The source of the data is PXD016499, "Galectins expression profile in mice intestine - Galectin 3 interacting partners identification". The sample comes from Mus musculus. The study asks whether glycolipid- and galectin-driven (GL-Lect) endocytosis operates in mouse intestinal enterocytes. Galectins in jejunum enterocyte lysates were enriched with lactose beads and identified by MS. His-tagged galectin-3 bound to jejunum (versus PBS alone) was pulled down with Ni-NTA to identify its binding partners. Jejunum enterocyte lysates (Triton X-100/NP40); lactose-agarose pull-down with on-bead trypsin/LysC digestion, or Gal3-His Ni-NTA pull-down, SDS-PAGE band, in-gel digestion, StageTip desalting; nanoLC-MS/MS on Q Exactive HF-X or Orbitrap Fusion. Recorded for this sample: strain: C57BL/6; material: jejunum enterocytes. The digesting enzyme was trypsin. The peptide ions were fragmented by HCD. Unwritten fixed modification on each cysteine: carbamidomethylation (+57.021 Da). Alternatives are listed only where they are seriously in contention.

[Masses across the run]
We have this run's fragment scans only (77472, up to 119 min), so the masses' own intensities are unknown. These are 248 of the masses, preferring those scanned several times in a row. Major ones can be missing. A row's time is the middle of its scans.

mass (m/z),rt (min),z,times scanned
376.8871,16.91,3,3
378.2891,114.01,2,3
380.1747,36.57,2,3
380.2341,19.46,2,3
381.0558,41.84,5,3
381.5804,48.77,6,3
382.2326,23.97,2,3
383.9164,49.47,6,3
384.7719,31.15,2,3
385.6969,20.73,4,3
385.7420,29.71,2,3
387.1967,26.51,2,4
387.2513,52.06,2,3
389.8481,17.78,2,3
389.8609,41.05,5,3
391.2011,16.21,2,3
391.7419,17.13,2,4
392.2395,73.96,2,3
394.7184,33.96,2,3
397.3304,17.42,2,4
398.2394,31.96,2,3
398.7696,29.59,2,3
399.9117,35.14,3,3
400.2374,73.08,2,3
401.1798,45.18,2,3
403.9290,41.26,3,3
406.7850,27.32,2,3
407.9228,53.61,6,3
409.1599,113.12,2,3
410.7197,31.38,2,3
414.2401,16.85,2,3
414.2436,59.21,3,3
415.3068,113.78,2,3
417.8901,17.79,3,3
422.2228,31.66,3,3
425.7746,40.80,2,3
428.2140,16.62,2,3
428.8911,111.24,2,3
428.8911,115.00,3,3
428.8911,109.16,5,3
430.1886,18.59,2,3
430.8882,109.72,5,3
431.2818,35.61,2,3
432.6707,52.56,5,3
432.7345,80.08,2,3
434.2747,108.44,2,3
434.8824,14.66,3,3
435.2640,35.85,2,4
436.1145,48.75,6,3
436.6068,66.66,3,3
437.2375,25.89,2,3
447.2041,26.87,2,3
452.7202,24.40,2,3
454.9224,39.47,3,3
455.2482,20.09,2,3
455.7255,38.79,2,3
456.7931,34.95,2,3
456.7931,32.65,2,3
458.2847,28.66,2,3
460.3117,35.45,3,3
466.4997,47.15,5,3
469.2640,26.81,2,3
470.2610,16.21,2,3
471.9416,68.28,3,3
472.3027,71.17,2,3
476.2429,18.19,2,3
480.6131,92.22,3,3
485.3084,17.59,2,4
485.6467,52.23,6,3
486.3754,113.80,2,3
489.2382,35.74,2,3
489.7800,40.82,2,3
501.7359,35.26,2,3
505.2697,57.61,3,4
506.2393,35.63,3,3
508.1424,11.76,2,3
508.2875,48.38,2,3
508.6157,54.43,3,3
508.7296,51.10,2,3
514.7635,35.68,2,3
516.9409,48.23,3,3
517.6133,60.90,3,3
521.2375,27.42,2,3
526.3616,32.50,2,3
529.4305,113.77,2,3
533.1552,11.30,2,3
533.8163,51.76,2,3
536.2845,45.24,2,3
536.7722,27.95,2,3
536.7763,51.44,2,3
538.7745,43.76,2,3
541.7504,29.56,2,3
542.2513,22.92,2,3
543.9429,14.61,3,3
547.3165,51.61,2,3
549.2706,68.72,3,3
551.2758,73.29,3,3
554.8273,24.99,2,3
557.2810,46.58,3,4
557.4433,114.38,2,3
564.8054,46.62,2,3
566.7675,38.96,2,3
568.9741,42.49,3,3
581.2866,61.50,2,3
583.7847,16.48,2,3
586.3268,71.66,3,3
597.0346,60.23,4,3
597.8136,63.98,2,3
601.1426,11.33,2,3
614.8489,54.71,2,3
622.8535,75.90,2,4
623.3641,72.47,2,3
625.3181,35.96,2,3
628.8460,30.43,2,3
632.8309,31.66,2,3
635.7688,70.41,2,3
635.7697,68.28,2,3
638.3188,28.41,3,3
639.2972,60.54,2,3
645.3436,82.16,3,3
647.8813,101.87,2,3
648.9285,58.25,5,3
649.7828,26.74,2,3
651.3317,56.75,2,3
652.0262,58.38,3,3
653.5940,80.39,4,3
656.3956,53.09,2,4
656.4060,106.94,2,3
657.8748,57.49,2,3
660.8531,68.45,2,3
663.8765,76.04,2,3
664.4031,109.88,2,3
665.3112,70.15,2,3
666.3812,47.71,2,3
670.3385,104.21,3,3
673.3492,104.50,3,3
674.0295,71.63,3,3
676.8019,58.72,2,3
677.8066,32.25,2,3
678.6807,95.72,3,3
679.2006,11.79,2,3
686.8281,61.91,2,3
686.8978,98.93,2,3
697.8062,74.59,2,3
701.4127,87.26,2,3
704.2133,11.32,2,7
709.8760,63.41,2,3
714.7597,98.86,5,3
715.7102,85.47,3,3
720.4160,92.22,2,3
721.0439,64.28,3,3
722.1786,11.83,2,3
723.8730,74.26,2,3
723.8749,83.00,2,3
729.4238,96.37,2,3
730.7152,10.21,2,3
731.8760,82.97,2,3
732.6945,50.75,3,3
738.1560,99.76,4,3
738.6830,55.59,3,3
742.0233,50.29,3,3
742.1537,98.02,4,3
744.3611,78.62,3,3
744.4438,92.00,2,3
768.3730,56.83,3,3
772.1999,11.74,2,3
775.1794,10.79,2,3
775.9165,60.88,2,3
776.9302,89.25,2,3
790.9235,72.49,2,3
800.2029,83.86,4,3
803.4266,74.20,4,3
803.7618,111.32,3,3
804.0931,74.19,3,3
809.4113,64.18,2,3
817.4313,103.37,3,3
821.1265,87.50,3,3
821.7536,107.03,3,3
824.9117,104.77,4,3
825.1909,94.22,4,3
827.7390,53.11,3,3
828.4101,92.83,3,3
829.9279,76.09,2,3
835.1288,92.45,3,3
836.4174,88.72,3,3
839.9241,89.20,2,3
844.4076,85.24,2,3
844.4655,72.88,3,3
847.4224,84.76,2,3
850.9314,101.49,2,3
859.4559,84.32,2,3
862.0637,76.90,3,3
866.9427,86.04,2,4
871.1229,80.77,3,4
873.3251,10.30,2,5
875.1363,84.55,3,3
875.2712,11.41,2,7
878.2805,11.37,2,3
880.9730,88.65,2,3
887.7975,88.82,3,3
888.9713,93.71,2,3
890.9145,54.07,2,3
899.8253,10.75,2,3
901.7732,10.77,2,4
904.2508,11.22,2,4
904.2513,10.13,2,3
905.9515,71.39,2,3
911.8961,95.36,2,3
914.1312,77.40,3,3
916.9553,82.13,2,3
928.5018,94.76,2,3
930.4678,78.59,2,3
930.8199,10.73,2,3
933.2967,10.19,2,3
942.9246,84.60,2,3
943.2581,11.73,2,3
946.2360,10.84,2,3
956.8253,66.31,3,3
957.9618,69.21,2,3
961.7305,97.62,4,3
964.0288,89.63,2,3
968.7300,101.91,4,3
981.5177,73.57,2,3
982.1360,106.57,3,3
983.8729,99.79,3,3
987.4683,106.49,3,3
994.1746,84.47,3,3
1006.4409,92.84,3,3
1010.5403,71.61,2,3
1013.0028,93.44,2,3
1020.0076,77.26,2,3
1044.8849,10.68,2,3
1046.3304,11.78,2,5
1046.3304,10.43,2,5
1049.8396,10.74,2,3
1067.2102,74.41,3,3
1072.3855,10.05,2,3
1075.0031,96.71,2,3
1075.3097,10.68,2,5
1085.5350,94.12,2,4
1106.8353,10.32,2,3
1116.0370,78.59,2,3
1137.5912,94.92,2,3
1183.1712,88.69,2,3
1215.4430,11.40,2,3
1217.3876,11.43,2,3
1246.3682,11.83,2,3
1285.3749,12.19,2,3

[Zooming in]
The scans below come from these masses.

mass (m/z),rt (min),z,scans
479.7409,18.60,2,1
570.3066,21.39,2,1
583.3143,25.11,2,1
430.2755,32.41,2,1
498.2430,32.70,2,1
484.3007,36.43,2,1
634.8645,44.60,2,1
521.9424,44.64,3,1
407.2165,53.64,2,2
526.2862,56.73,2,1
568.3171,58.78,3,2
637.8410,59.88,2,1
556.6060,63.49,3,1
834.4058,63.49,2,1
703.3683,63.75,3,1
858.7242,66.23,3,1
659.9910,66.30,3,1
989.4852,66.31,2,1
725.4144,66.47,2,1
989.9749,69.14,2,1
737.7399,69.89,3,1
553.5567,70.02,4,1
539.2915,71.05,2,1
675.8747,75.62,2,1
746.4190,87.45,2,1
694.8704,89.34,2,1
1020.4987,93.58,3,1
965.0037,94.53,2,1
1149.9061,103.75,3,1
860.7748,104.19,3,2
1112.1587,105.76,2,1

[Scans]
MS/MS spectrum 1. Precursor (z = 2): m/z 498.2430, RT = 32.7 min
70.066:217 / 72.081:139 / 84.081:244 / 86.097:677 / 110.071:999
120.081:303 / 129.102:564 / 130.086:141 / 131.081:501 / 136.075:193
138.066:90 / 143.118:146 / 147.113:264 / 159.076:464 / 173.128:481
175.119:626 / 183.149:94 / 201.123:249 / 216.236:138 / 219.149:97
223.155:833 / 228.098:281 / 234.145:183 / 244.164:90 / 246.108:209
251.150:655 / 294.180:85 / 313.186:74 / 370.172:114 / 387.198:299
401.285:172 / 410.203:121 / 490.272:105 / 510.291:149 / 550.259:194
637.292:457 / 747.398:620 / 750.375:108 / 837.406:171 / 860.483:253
Proposed peptide: SASLSYPDR, 99%
Fragment ions: immonium P = 70.066; immonium L/I = 86.097; a2 = 131.081; immonium Y = 136.075; b2 = 159.076; y1 = 175.119; b3-H2O = 228.098; b3 = 246.108; y3-NH3 = 370.172; y3 = 387.198; y7-H2O²⁺ = 410.203; y4 = 550.259; y5 = 637.292; y6 = 750.375; y7 = 837.406

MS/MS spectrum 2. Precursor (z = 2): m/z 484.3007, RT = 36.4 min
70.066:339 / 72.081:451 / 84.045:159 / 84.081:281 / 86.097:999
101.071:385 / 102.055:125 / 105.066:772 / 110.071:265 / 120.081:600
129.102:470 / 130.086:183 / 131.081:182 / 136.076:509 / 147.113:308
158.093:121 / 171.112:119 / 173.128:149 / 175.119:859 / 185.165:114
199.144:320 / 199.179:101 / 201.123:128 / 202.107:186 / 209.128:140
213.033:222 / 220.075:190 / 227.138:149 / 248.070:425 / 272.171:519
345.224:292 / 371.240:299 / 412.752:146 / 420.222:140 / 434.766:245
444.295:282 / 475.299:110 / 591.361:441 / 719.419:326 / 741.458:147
Proposed peptide: unidentified

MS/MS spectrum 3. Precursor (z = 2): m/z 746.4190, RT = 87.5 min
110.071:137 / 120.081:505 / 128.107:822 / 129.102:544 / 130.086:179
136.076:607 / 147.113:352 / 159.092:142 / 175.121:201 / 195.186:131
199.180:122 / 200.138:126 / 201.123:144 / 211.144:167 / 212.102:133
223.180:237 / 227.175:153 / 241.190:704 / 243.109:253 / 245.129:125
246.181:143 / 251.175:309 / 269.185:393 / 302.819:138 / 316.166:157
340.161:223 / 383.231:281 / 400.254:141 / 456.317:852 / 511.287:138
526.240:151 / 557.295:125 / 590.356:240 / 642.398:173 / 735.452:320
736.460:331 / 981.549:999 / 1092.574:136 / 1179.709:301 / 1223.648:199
Proposed peptide: (+42.01)-LLNQPNQWPLVK, 85%
Fragment ions: a1 = 128.107; y1-H2O = 129.102; y1-NH3 = 130.086; y1 = 147.113; immonium W = 159.092; internal PL = 211.144; internal PN = 212.102; a2 = 241.190; internal NQ = 243.109; y2 = 246.181; b2-H2O = 251.175; b2 = 269.185; internal NQP = 340.161; b3 = 383.231; y4 = 456.317; b4 = 511.287; internal PNQW = 526.240; y5 = 642.398; y8 = 981.549; y9-NH3 = 1092.574; y10 = 1223.648

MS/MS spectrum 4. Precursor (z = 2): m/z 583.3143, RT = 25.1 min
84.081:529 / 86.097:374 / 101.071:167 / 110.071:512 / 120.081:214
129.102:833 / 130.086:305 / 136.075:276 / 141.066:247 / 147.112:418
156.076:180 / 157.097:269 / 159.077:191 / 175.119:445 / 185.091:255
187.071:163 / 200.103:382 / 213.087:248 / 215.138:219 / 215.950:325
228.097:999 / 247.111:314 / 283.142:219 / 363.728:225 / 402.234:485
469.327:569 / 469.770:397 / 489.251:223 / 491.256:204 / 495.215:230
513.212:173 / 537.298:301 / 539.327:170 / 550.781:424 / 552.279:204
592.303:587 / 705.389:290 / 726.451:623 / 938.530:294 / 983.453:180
Proposed peptide: (+26.02)-SNPDPKVPASK, 35%
Fragment ions: immonium K-NH3 = 84.081; y1-H2O = 129.102; y1-NH3 = 130.086; y1 = 147.112; a2 = 200.103; b2 = 228.097; y7²⁺ = 363.728; y4 = 402.234; y9²⁺ = 469.770; internal PDPKV = 537.298; y7 = 726.451; y9 = 938.530

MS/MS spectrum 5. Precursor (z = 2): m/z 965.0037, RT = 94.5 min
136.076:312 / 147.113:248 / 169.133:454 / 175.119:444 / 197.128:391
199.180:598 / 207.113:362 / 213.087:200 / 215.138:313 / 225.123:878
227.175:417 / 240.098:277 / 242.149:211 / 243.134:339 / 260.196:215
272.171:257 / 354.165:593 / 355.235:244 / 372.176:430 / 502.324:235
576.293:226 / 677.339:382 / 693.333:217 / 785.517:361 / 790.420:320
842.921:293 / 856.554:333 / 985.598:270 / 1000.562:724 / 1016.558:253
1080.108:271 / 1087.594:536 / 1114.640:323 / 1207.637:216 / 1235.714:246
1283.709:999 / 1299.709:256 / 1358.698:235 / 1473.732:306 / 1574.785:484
Proposed peptide: LLQTDDEEEAGLLELLK, 99%
Fragment ions: y1 = 147.113; a2 = 199.180; b2 = 227.175; internal AGL = 242.149; y2 = 260.196; b3 = 355.235; y4 = 502.324; y7 = 785.517; y15-H2O²⁺ = 842.921; y8 = 856.554; y9 = 985.598; y10 = 1114.640; y12 = 1358.698; y13 = 1473.732; y14 = 1574.785

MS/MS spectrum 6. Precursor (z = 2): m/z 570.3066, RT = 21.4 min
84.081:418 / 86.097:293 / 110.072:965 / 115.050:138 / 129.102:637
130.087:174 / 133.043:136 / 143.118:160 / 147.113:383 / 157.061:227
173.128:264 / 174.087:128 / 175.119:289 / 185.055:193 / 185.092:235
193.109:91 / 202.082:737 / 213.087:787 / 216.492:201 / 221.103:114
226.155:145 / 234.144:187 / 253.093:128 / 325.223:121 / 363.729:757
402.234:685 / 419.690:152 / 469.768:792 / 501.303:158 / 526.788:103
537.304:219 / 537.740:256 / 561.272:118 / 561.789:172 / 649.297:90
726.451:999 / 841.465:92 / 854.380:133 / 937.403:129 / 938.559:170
Proposed peptide: SNPDPKVPASK, 99%
Fragment ions: immonium K-NH3 = 84.081; y1-H2O = 129.102; y1-NH3 = 130.087; y1 = 147.113; a2 = 174.087; b2-NH3 = 185.055; internal PD-CO = 185.092; b2 = 202.082; internal PD = 213.087; internal PK = 226.155; y2 = 234.144; internal PKV = 325.223; y7²⁺ = 363.729; y4 = 402.234; y9²⁺ = 469.768; y5 = 501.303; y10²⁺ = 526.788; internal PDPKV = 537.304; precursor-NH3²⁺ = 561.789; y7 = 726.451

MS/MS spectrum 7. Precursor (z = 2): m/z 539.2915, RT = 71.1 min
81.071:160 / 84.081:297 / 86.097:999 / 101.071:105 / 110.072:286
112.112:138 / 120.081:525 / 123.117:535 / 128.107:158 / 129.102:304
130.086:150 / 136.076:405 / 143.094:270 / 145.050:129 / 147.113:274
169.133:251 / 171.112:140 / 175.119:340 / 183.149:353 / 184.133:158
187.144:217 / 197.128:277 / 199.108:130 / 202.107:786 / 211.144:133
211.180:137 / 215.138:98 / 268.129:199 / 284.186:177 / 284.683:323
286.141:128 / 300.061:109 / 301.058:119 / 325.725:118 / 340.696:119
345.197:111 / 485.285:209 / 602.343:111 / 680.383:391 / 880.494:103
Proposed peptide: unknown

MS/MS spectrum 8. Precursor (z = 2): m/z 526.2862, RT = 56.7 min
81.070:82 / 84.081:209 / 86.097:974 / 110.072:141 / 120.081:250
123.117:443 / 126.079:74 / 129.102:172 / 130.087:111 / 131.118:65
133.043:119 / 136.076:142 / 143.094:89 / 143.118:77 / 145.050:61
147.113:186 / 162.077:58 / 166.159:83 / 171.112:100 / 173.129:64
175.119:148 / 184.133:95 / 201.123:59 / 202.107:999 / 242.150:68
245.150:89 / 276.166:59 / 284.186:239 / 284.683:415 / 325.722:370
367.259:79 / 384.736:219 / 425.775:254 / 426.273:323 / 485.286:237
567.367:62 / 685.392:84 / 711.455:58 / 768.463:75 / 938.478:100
Proposed peptide: LGCFNLTVK, 70%
Fragment ions: immonium K-NH3 = 84.081; immonium L/I = 86.097; immonium F = 120.081; y1-H2O = 129.102; y1-NH3 = 130.087; immonium C(cam) = 133.043; a2 = 143.118; y1 = 147.113; b2 = 171.112; y8 = 938.478

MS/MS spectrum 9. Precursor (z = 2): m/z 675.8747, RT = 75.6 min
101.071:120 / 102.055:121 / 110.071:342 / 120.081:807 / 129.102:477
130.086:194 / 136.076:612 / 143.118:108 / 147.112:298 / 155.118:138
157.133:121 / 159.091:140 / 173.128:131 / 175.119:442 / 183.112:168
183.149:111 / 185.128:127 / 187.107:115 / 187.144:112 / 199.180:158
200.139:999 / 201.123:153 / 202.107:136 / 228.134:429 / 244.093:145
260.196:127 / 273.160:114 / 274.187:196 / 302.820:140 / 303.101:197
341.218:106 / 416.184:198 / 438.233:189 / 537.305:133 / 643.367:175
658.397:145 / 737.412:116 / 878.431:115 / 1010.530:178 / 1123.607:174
Proposed peptide: NILSWTVVYQK, 99%
Fragment ions: immonium Q = 101.071; y1-H2O = 129.102; y1-NH3 = 130.086; immonium Y = 136.076; y1 = 147.112; immonium W = 159.091; a2 = 200.139; b2 = 228.134; b3 = 341.218; y3 = 438.233; y4 = 537.305; y6 = 737.412; y8 = 1010.530; y9 = 1123.607

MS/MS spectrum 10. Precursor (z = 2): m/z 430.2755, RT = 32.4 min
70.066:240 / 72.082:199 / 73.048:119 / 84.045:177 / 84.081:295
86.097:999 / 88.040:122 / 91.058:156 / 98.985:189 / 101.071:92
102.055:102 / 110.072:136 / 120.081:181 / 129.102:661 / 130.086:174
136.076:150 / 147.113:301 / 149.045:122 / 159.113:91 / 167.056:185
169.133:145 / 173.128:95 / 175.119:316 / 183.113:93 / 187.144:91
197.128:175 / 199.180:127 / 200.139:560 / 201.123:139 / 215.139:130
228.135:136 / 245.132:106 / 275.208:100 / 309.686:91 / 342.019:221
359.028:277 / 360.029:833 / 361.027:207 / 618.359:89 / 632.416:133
Proposed peptide: NIMLLKK, 90%
Fragment ions: immonium K-NH3 = 84.081; immonium L/I = 86.097; y1-H2O = 129.102; y1-NH3 = 130.086; y1 = 147.113; a2 = 200.139; b2 = 228.135; y2 = 275.208; y5 = 632.416

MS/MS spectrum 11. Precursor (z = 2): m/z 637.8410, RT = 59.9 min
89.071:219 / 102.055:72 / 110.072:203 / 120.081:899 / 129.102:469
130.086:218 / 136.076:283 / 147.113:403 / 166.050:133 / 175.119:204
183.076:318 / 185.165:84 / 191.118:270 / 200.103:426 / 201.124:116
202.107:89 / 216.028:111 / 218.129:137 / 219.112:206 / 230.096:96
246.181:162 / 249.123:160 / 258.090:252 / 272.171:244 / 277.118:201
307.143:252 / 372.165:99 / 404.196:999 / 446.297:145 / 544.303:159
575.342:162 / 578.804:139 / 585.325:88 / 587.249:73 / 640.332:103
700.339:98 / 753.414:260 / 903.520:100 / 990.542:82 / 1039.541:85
Proposed peptide: FAH(+15.99)TNIESLVK, 90%
Fragment ions: immonium E = 102.055; immonium H = 110.072; immonium F = 120.081; y1-H2O = 129.102; y1-NH3 = 130.086; y1 = 147.113; a2 = 191.118; b2 = 219.112; y2 = 246.181; b3 = 372.165; y4 = 446.297; y5 = 575.342; b5 = 587.249; b6 = 700.339; y8 = 903.520; y9-NH3 = 1039.541

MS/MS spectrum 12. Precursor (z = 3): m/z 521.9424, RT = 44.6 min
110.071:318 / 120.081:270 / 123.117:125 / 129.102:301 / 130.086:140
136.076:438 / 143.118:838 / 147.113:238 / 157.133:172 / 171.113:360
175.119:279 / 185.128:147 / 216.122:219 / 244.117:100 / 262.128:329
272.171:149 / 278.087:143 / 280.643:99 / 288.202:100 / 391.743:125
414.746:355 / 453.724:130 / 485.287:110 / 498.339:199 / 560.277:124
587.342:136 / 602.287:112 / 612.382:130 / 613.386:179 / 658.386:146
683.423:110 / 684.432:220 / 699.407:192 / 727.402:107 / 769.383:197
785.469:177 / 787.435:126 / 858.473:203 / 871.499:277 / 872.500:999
Proposed peptide: no reliable match

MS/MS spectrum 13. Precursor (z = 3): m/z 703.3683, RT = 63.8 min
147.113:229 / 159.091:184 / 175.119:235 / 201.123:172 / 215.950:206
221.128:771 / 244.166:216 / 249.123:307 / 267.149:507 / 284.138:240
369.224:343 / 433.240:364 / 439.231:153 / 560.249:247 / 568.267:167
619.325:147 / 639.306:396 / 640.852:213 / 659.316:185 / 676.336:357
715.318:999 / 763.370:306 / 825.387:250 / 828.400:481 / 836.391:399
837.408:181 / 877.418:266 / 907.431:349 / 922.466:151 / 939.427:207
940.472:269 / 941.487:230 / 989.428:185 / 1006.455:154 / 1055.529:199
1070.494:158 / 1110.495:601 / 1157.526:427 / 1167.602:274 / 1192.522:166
Proposed peptide: IRPLNSDGSLNLLGCEPPR, 90%
Fragment ions: y1 = 175.119; y3 = 369.224; y11-H2O²⁺ = 619.325; b12²⁺ = 640.852; y6 = 715.318; y7 = 828.400; b9-H2O = 922.466; y8 = 941.487; y9 = 1055.529; b11 = 1167.602
Looks chimeric with: FFGNNWAETYR (2+, m/z 702.82): y3 = 439.231; y5 = 639.306; y6 = 825.387; y7 = 939.427; y9 = 1110.495

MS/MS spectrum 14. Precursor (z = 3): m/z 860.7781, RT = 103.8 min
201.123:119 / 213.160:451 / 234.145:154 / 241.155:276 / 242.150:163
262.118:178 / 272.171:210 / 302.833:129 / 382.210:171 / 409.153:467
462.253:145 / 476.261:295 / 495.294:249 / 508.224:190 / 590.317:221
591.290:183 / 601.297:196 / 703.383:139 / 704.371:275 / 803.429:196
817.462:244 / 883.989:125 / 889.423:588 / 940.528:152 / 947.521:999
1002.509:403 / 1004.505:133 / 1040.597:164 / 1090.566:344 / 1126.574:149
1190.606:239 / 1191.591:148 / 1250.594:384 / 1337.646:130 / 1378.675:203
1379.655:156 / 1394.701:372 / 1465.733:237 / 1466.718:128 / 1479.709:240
Proposed peptide: NFM(+15.99)VPVGGAIIAGFNEPFIQDISK, 99%
Fragment ions: internal IS = 201.123; y2 = 234.145; internal IQ = 242.150; b2 = 262.118; internal PVGGA = 382.210; b3 = 409.153; y4 = 462.253; internal PVGGAI = 495.294; b4 = 508.224; y5 = 590.317; internal PFIQD = 601.297; b9 = 889.423; y8 = 947.521; b10 = 1002.509; y10 = 1190.606; y12 = 1394.701; y13 = 1465.733

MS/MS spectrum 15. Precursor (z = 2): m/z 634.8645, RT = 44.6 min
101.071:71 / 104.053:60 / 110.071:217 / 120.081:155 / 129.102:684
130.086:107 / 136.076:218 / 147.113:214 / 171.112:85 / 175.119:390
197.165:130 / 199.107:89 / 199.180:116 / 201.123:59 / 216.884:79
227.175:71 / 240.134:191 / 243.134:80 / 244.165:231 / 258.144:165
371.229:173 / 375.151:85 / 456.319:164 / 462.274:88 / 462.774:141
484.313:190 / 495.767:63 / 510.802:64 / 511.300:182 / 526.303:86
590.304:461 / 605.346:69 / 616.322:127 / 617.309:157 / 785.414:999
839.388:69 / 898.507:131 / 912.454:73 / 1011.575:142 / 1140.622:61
Proposed peptide: KELIPAEEALR, 99%
Fragment ions: y1 = 175.119; b2-H2O = 240.134; b2 = 258.144; b3 = 371.229; a4 = 456.319; b4 = 484.313; y7 = 785.414; y8 = 898.507; y9 = 1011.575; y10 = 1140.622

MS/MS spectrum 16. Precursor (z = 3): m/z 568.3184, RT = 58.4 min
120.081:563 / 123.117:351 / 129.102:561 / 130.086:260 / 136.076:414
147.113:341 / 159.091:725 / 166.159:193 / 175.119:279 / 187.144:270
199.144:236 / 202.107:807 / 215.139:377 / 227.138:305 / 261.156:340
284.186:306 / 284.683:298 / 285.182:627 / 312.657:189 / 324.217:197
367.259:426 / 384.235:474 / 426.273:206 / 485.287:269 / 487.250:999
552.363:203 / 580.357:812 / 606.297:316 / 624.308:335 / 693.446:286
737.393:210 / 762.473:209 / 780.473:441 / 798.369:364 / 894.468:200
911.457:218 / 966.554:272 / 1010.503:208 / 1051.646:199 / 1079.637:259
Proposed peptide: NRLPVLSWIHPENK, 99%
Fragment ions: y1-H2O = 129.102; y1-NH3 = 130.086; y1 = 147.113; immonium W = 159.091; y2 = 261.156; y5²⁺ = 312.657; b3 = 384.235; y4 = 487.250; a5 = 552.363; b5 = 580.357; y5-H2O = 606.297; y5 = 624.308; b6 = 693.446; y6 = 737.393; b7 = 780.473; b8 = 966.554; y8 = 1010.503; a9 = 1051.646; b9 = 1079.637

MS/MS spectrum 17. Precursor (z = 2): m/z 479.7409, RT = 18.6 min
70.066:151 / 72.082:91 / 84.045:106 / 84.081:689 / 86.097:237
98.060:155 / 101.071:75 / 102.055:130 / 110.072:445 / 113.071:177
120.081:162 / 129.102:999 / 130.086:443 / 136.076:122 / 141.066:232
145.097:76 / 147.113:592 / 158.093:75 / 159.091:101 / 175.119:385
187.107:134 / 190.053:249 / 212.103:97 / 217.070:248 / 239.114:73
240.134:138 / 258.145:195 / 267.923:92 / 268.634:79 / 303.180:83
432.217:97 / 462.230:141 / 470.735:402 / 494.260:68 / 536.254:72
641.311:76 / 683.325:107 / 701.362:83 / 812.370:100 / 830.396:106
Proposed peptide: (+42.01)-RHEAFEK, 75%
Fragment ions: immonium E-H2O = 84.045; immonium K-NH3 = 84.081; immonium E = 102.055; immonium H = 110.072; immonium F = 120.081; y1-H2O = 129.102; y1-NH3 = 130.086; y1 = 147.113; y2-H2O = 258.145; b4²⁺ = 268.634; precursor-H2O²⁺ = 470.735; y4 = 494.260; b4 = 536.254; b5 = 683.325; b6 = 812.370

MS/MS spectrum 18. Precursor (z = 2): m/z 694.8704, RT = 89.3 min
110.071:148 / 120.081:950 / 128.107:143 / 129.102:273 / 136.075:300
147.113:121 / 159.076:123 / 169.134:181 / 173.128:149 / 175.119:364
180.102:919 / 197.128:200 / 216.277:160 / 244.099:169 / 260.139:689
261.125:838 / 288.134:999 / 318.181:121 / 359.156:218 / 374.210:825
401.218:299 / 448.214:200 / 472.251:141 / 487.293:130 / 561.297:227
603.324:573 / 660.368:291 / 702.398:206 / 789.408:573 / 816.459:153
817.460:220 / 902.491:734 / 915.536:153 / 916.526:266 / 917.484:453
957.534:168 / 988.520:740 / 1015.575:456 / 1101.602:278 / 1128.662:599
Proposed peptide: (+26.02)-NFLASQVPFPSR, 85%
Fragment ions: immonium F = 120.081; y1 = 175.119; a2 = 260.139; b2 = 288.134; b3 = 401.218; b4 = 472.251; y5 = 603.324; y6 = 702.398; y8 = 917.484; y9 = 988.520; y10 = 1101.602

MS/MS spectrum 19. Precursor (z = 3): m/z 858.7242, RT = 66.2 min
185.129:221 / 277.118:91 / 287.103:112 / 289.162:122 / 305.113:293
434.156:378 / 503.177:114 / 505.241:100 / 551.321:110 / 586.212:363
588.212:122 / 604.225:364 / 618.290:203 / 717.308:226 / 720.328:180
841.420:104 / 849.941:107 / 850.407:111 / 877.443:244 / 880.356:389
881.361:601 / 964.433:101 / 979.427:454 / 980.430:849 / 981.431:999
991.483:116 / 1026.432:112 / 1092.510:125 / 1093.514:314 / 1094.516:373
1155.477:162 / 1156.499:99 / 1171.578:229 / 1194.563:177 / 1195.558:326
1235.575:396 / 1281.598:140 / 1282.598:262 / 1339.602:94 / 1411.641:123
Proposed peptide: ALENDADCSHLLPM(+15.99)NPNDGSLFK, 60%
Fragment ions: b2 = 185.129; y5 = 551.321; y11²⁺ = 618.290; y8 = 877.443; y9 = 991.483; y11-CH4SO = 1171.578; y11 = 1235.575; b12 = 1339.602

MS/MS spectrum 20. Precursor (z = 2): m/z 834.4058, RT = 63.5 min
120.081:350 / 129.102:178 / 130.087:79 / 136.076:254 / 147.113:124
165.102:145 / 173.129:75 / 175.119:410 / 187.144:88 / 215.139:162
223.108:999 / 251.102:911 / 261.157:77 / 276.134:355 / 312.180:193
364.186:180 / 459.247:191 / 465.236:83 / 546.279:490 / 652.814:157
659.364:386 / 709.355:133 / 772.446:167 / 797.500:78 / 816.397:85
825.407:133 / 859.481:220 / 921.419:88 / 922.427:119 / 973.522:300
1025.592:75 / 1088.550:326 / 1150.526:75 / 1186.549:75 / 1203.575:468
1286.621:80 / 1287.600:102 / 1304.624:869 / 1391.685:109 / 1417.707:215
Proposed peptide: SYITDDNSLLSFHR, 99%
Fragment ions: immonium F = 120.081; immonium Y = 136.076; y1 = 175.119; internal IT-CO = 187.144; internal IT = 215.139; a2 = 223.108; b2 = 251.102; y2 = 312.180; b3 = 364.186; y3 = 459.247; b4 = 465.236; y4 = 546.279; y11²⁺ = 652.814; y5 = 659.364; y12²⁺ = 709.355; y6 = 772.446; precursor-H2O²⁺ = 825.407; y7 = 859.481; y8 = 973.522; y9 = 1088.550; y10-NH3 = 1186.549; y10 = 1203.575; y11-H2O = 1286.621; y11-NH3 = 1287.600; y11 = 1304.624; y12 = 1417.707

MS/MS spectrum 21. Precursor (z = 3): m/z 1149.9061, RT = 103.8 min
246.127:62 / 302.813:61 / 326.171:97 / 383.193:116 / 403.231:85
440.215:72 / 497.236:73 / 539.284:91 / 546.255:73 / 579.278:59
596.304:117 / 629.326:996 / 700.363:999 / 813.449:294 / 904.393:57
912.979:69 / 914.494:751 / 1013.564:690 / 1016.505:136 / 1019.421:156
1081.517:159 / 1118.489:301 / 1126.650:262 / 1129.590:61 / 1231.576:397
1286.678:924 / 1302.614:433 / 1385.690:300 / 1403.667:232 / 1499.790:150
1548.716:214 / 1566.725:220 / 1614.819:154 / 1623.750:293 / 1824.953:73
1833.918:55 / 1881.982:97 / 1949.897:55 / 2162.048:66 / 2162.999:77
Proposed peptide: SFEANAFHDVLATYGPLDNVCIVTLAPELDR, 99%
Fragment ions: internal PLD = 326.171; internal GPLD = 383.193; y3 = 403.231; internal PLDN = 440.215; internal PLDNV = 539.284; y5 = 629.326; y6 = 700.363; y7 = 813.449; b8 = 904.393; y16²⁺ = 912.979; y8 = 914.494; y9 = 1013.564; b9 = 1019.421; b20²⁺ = 1081.517; b10 = 1118.489; y10 = 1126.650; b11 = 1231.576; y11 = 1286.678; b12 = 1302.614; b13 = 1403.667; y13 = 1499.790; b14-H2O = 1548.716; b14 = 1566.725; y14 = 1614.819; b15 = 1623.750; y16 = 1824.953; y17 = 1881.982

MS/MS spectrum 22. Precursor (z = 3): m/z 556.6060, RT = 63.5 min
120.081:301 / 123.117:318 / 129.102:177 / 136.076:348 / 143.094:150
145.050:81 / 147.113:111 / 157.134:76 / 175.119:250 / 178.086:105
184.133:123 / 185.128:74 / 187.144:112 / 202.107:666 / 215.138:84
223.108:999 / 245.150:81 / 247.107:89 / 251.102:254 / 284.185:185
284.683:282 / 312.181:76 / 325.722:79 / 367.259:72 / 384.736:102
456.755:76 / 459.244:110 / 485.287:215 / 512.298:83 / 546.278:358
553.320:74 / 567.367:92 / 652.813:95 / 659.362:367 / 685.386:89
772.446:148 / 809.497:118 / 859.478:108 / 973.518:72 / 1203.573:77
Same neutral mass as scan 20, at another charge and at about the same time. Recurring here: that scan's y3, y4, y5, y6, y7, y8, y10 and y11²⁺.
Proposed peptide: SYITDDNSLLSFHR, 99%
Fragment ions: immonium F = 120.081; immonium Y = 136.076; y1 = 175.119; internal IT-CO = 187.144; internal IT = 215.138; a2 = 223.108; b2 = 251.102; y2 = 312.181; y3 = 459.244; y4 = 546.278; y11²⁺ = 652.813; y5 = 659.362; y6 = 772.446; y7 = 859.478; y8 = 973.518; y10 = 1203.573

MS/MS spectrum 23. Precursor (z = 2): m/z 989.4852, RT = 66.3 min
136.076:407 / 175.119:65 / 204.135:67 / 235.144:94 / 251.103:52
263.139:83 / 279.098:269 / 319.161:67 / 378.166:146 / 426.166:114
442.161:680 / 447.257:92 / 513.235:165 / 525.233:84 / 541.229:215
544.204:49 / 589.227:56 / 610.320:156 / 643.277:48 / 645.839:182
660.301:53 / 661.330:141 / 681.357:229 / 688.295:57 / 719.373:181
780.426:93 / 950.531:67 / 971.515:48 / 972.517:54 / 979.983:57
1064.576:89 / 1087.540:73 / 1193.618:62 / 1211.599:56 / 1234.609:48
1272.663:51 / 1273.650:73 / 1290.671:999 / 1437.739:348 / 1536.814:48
Proposed peptide: YDYVFPENGLVAYKDGK, 99%
Fragment ions: immonium Y = 136.076; y2 = 204.135; internal YV-CO = 235.144; a2 = 251.103; internal YV = 263.139; b2 = 279.098; y3 = 319.161; internal DYV = 378.166; b3 = 442.161; y4 = 447.257; a4 = 513.235; internal DYVF = 525.233; b4 = 541.229; y5 = 610.320; y12²⁺ = 645.839; a5 = 660.301; y6 = 681.357; b5 = 688.295; y13²⁺ = 719.373; y7 = 780.426; y9 = 950.531; y10 = 1064.576; y11 = 1193.618; y12-H2O = 1272.663; y12-NH3 = 1273.650; y12 = 1290.671; y13 = 1437.739; y14 = 1536.814

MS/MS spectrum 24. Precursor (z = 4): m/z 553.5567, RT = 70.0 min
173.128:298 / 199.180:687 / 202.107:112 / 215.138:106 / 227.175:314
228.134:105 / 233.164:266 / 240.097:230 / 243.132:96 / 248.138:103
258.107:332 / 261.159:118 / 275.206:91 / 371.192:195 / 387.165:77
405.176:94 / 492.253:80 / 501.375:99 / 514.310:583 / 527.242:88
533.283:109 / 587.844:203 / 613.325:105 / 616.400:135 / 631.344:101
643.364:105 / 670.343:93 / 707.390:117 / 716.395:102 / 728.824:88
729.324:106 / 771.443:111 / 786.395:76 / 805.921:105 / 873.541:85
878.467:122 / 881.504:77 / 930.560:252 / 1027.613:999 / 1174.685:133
Proposed peptide: FLINLGQGKETLNLHFNPR, 90%
Fragment ions: a2 = 233.164; b2 = 261.159; y4 = 533.283; y16³⁺ = 613.325; y5 = 670.343; b14²⁺ = 771.443; y14²⁺ = 805.921
Looks chimeric with: ILEQFPGGSIDLLKK (3+, m/z 553.32): b2 = 227.175; y2 = 275.206; y4 = 501.375; y5 = 616.400; b5 = 631.344; y8 = 873.541; y9 = 930.560; y10 = 1027.613; y11 = 1174.685

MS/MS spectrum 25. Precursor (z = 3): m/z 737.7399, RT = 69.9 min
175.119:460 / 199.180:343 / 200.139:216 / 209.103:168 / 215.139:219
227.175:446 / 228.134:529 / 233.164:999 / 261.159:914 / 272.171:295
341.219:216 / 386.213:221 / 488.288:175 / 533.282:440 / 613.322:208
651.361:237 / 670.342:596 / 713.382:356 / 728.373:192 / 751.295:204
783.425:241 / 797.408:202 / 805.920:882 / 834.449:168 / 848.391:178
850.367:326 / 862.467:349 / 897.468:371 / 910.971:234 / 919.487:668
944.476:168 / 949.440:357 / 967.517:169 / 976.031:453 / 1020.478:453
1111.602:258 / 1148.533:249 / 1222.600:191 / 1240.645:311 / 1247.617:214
Same neutral mass as scan 24, at another charge and at about the same time. Recurring here: scan 24's b2, y4, y5 and y14²⁺.
Proposed peptide: FLINLGQGKETLNLHFNPR, 99%
Fragment ions: y1 = 175.119; internal LI-CO = 199.180; internal IN-CO = 200.139; internal TL = 215.139; internal LI = 227.175; internal IN = 228.134; a2 = 233.164; b2 = 261.159; y2 = 272.171; internal LIN = 341.219; y3 = 386.213; b4 = 488.288; y4 = 533.282; y5 = 670.342; y12²⁺ = 713.382; y6 = 783.425; y14-NH3²⁺ = 797.408; y14²⁺ = 805.920; y15²⁺ = 862.467; y7 = 897.468; y16-NH3²⁺ = 910.971; y16²⁺ = 919.487; y17-NH3²⁺ = 967.517; y17²⁺ = 976.031; y9 = 1111.602; y10 = 1240.645

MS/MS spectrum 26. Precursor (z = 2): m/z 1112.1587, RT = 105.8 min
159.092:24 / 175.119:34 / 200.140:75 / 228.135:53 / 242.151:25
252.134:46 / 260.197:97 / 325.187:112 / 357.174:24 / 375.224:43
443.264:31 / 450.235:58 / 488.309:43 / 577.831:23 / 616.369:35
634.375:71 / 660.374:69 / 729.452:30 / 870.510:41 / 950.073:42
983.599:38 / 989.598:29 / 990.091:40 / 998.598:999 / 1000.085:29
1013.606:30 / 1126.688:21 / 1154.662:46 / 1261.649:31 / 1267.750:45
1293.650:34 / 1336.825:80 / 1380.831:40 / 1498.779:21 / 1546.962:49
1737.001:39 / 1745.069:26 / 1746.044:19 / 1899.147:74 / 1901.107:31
Proposed peptide: NLPPGPTPLPIIGNILQLDLK, 99%
Fragment ions: a2 = 200.140; b2 = 228.135; internal LQ = 242.151; internal PPG = 252.134; y2 = 260.197; b3 = 325.187; y3 = 375.224; internal PPGPT = 450.235; y4 = 488.309; y5 = 616.369; y6 = 729.452; y18²⁺ = 950.073; y19-H2O²⁺ = 989.598; y19-NH3²⁺ = 990.091; y19²⁺ = 998.598; y9 = 1013.606; y10 = 1126.688; b13 = 1267.750; y12 = 1336.825; y14 = 1546.962; y16 = 1745.069; y18 = 1899.147

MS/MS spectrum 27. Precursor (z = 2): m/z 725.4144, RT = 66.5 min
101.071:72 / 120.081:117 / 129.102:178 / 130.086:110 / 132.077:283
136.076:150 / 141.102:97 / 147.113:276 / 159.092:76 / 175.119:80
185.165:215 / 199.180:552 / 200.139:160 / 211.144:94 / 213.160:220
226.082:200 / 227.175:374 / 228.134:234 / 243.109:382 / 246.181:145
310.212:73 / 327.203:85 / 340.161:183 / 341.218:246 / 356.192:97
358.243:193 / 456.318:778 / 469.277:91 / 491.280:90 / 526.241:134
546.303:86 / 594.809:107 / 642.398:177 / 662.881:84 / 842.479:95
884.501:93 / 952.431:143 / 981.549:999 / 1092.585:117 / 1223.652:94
Relative to scan 3, the neutral mass is about 42.01 Da lighter. Shared peaks include that scan's y1, y2, y4, y5, y8 and y10. Moved by the same mass: that scan's b2 to 227.175, b3 to 341.218, b4 to 469.277.
Proposed peptide: LLNQPNQWPLVK, 99%
Fragment ions: immonium Q = 101.071; y1-H2O = 129.102; y1-NH3 = 130.086; y1 = 147.113; immonium W = 159.092; internal LV-CO = 185.165; a2 = 199.180; internal LN-CO = 200.139; internal PL = 211.144; internal LV = 213.160; b2 = 227.175; internal LN = 228.134; internal NQ = 243.109; y2 = 246.181; internal PLV = 310.212; internal NQP = 340.161; b3 = 341.218; internal LNQ = 356.192; y4 = 456.318; b4 = 469.277; y8²⁺ = 491.280; internal PNQW = 526.241; y5 = 642.398; y7 = 884.501; y8 = 981.549; y9-NH3 = 1092.585; y10 = 1223.652

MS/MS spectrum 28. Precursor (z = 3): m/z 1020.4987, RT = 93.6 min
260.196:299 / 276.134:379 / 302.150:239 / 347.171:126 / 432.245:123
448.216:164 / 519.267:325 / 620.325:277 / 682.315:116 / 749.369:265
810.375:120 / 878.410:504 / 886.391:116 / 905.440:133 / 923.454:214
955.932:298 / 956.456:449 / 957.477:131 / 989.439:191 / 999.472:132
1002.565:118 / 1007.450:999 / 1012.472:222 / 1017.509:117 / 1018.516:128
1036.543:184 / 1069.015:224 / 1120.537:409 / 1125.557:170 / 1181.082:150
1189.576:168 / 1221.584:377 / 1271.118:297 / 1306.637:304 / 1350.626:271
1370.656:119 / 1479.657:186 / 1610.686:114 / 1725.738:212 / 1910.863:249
Proposed peptide: ATFQAYQILIGKDMEETIEEETSGDLK, 99%
Fragment ions: y2 = 260.196; internal FQ = 276.134; b3-H2O = 302.150; internal FQA = 347.171; y4 = 432.245; b4 = 448.216; y6 = 620.325; b6 = 682.315; y7 = 749.369; b7 = 810.375; y8 = 878.410; b8-H2O = 905.440; b8 = 923.454; y17²⁺ = 955.932; y9-H2O = 989.439; y9 = 1007.450; y18²⁺ = 1012.472; b9 = 1036.543; y19²⁺ = 1069.015; y10 = 1120.537; y20²⁺ = 1125.557; y21-NH3²⁺ = 1181.082; y21²⁺ = 1189.576; y11 = 1221.584; b22²⁺ = 1271.118; y23²⁺ = 1306.637; y12 = 1350.626; y24²⁺ = 1370.656; y13 = 1479.657; y15 = 1725.738; y17 = 1910.863

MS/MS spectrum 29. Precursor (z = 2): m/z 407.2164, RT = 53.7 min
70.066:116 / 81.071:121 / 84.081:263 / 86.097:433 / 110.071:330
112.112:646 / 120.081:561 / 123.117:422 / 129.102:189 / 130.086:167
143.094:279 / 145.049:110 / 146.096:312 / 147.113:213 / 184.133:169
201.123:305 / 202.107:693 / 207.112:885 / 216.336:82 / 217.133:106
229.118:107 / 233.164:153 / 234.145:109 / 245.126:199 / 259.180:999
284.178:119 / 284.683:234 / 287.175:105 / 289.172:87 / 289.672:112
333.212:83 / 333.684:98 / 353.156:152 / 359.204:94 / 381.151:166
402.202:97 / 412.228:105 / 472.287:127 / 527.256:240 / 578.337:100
Proposed peptide: no reliable match

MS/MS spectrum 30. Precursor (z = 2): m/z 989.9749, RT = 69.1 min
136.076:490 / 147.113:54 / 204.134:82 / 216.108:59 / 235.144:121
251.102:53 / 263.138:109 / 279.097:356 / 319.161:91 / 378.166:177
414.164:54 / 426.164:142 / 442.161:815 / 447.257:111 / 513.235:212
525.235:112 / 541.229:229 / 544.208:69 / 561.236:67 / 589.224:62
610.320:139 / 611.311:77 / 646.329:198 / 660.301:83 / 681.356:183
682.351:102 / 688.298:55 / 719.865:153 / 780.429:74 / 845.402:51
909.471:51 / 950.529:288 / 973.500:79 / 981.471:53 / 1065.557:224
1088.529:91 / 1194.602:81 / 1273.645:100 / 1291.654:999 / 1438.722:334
Relative to scan 23, the neutral mass is about 0.98 Da heavier. Recurring here: scan 23's b5, y2, y3, y4, y5, y6, y7 and y9. Shifted by that mass, divided by the ion's charge: that scan's y10 to 1065.557, y11 to 1194.602, y12 to 1291.654, y12²⁺ to 646.329, y13 to 1438.722.
Proposed peptide: YDYVFPEN(+0.98)GLVAYKDGK, 99%
Fragment ions: immonium Y = 136.076; y1 = 147.113; y2 = 204.134; internal YV-CO = 235.144; a2 = 251.102; internal YV = 263.138; b2 = 279.097; y3 = 319.161; internal DYV = 378.166; a3 = 414.164; b3 = 442.161; y4 = 447.257; a4 = 513.235; internal DYVF = 525.235; b4 = 541.229; y5 = 610.320; y12²⁺ = 646.329; a5 = 660.301; y6 = 681.356; b5 = 688.298; y13²⁺ = 719.865; y7 = 780.429; y9 = 950.529; precursor-NH3²⁺ = 981.471; y10 = 1065.557; y11 = 1194.602; y12-H2O = 1273.645; y12 = 1291.654; y13 = 1438.722

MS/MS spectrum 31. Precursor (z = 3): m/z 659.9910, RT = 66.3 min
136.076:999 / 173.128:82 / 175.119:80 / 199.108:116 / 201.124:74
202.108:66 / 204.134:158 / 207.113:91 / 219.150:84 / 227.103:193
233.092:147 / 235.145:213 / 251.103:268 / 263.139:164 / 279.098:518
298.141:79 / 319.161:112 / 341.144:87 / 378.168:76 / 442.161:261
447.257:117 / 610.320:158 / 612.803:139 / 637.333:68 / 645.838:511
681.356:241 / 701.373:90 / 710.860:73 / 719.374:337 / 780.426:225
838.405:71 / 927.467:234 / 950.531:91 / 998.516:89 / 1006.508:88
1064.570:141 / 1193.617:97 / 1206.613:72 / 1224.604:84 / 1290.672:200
Same neutral mass as scan 23, in a different charge state and at about the same time. Shared peaks include scan 23's y6, y7, y9, y10, y11, y12, y12²⁺ and y13²⁺.
Proposed peptide: YDYVFPENGLVAYKDGK, 99%
Fragment ions: immonium Y = 136.076; internal PE-CO = 199.108; y2 = 204.134; internal PE = 227.103; internal YV-CO = 235.145; a2 = 251.103; internal YV = 263.139; b2 = 279.098; y3 = 319.161; internal PEN = 341.144; internal DYV = 378.168; b3 = 442.161; y4 = 447.257; y5 = 610.320; y12²⁺ = 645.838; y6 = 681.356; y13-NH3²⁺ = 710.860; y13²⁺ = 719.374; y7 = 780.426; y9 = 950.531; y10 = 1064.570; y11 = 1193.617; y12 = 1290.672

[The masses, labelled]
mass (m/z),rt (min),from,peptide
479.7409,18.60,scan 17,(+42.01)-RHEAFEK (uncertain)
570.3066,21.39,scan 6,SNPDPKVPASK
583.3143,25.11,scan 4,(+26.02)-SNPDPKVPASK (only a guess)
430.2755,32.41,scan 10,NIMLLKK
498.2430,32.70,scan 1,SASLSYPDR
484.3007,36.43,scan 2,unlabelled
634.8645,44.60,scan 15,KELIPAEEALR
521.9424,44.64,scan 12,unlabelled
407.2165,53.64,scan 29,unlabelled
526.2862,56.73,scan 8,LGCFNLTVK (uncertain)
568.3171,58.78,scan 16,NRLPVLSWIHPENK
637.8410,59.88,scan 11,FAH(+15.99)TNIESLVK
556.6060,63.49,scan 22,SYITDDNSLLSFHR
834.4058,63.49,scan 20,SYITDDNSLLSFHR
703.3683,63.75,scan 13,IRPLNSDGSLNLLGCEPPR
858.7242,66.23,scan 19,ALENDADCSHLLPM(+15.99)NPNDGSLFK (uncertain)
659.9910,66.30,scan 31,YDYVFPENGLVAYKDGK
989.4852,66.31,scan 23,YDYVFPENGLVAYKDGK
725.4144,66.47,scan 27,LLNQPNQWPLVK
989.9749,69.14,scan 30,YDYVFPEN(+0.98)GLVAYKDGK
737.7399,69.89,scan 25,FLINLGQGKETLNLHFNPR
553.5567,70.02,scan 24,FLINLGQGKETLNLHFNPR
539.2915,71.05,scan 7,unlabelled
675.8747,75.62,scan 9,NILSWTVVYQK
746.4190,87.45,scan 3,(+42.01)-LLNQPNQWPLVK
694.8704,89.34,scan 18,(+26.02)-NFLASQVPFPSR
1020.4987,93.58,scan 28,ATFQAYQILIGKDMEETIEEETSGDLK
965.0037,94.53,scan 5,LLQTDDEEEAGLLELLK
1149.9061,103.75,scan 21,SFEANAFHDVLATYGPLDNVCIVTLAPELDR
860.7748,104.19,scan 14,NFM(+15.99)VPVGGAIIAGFNEPFIQDISK
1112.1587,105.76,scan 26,NLPPGPTPLPIIGNILQLDLK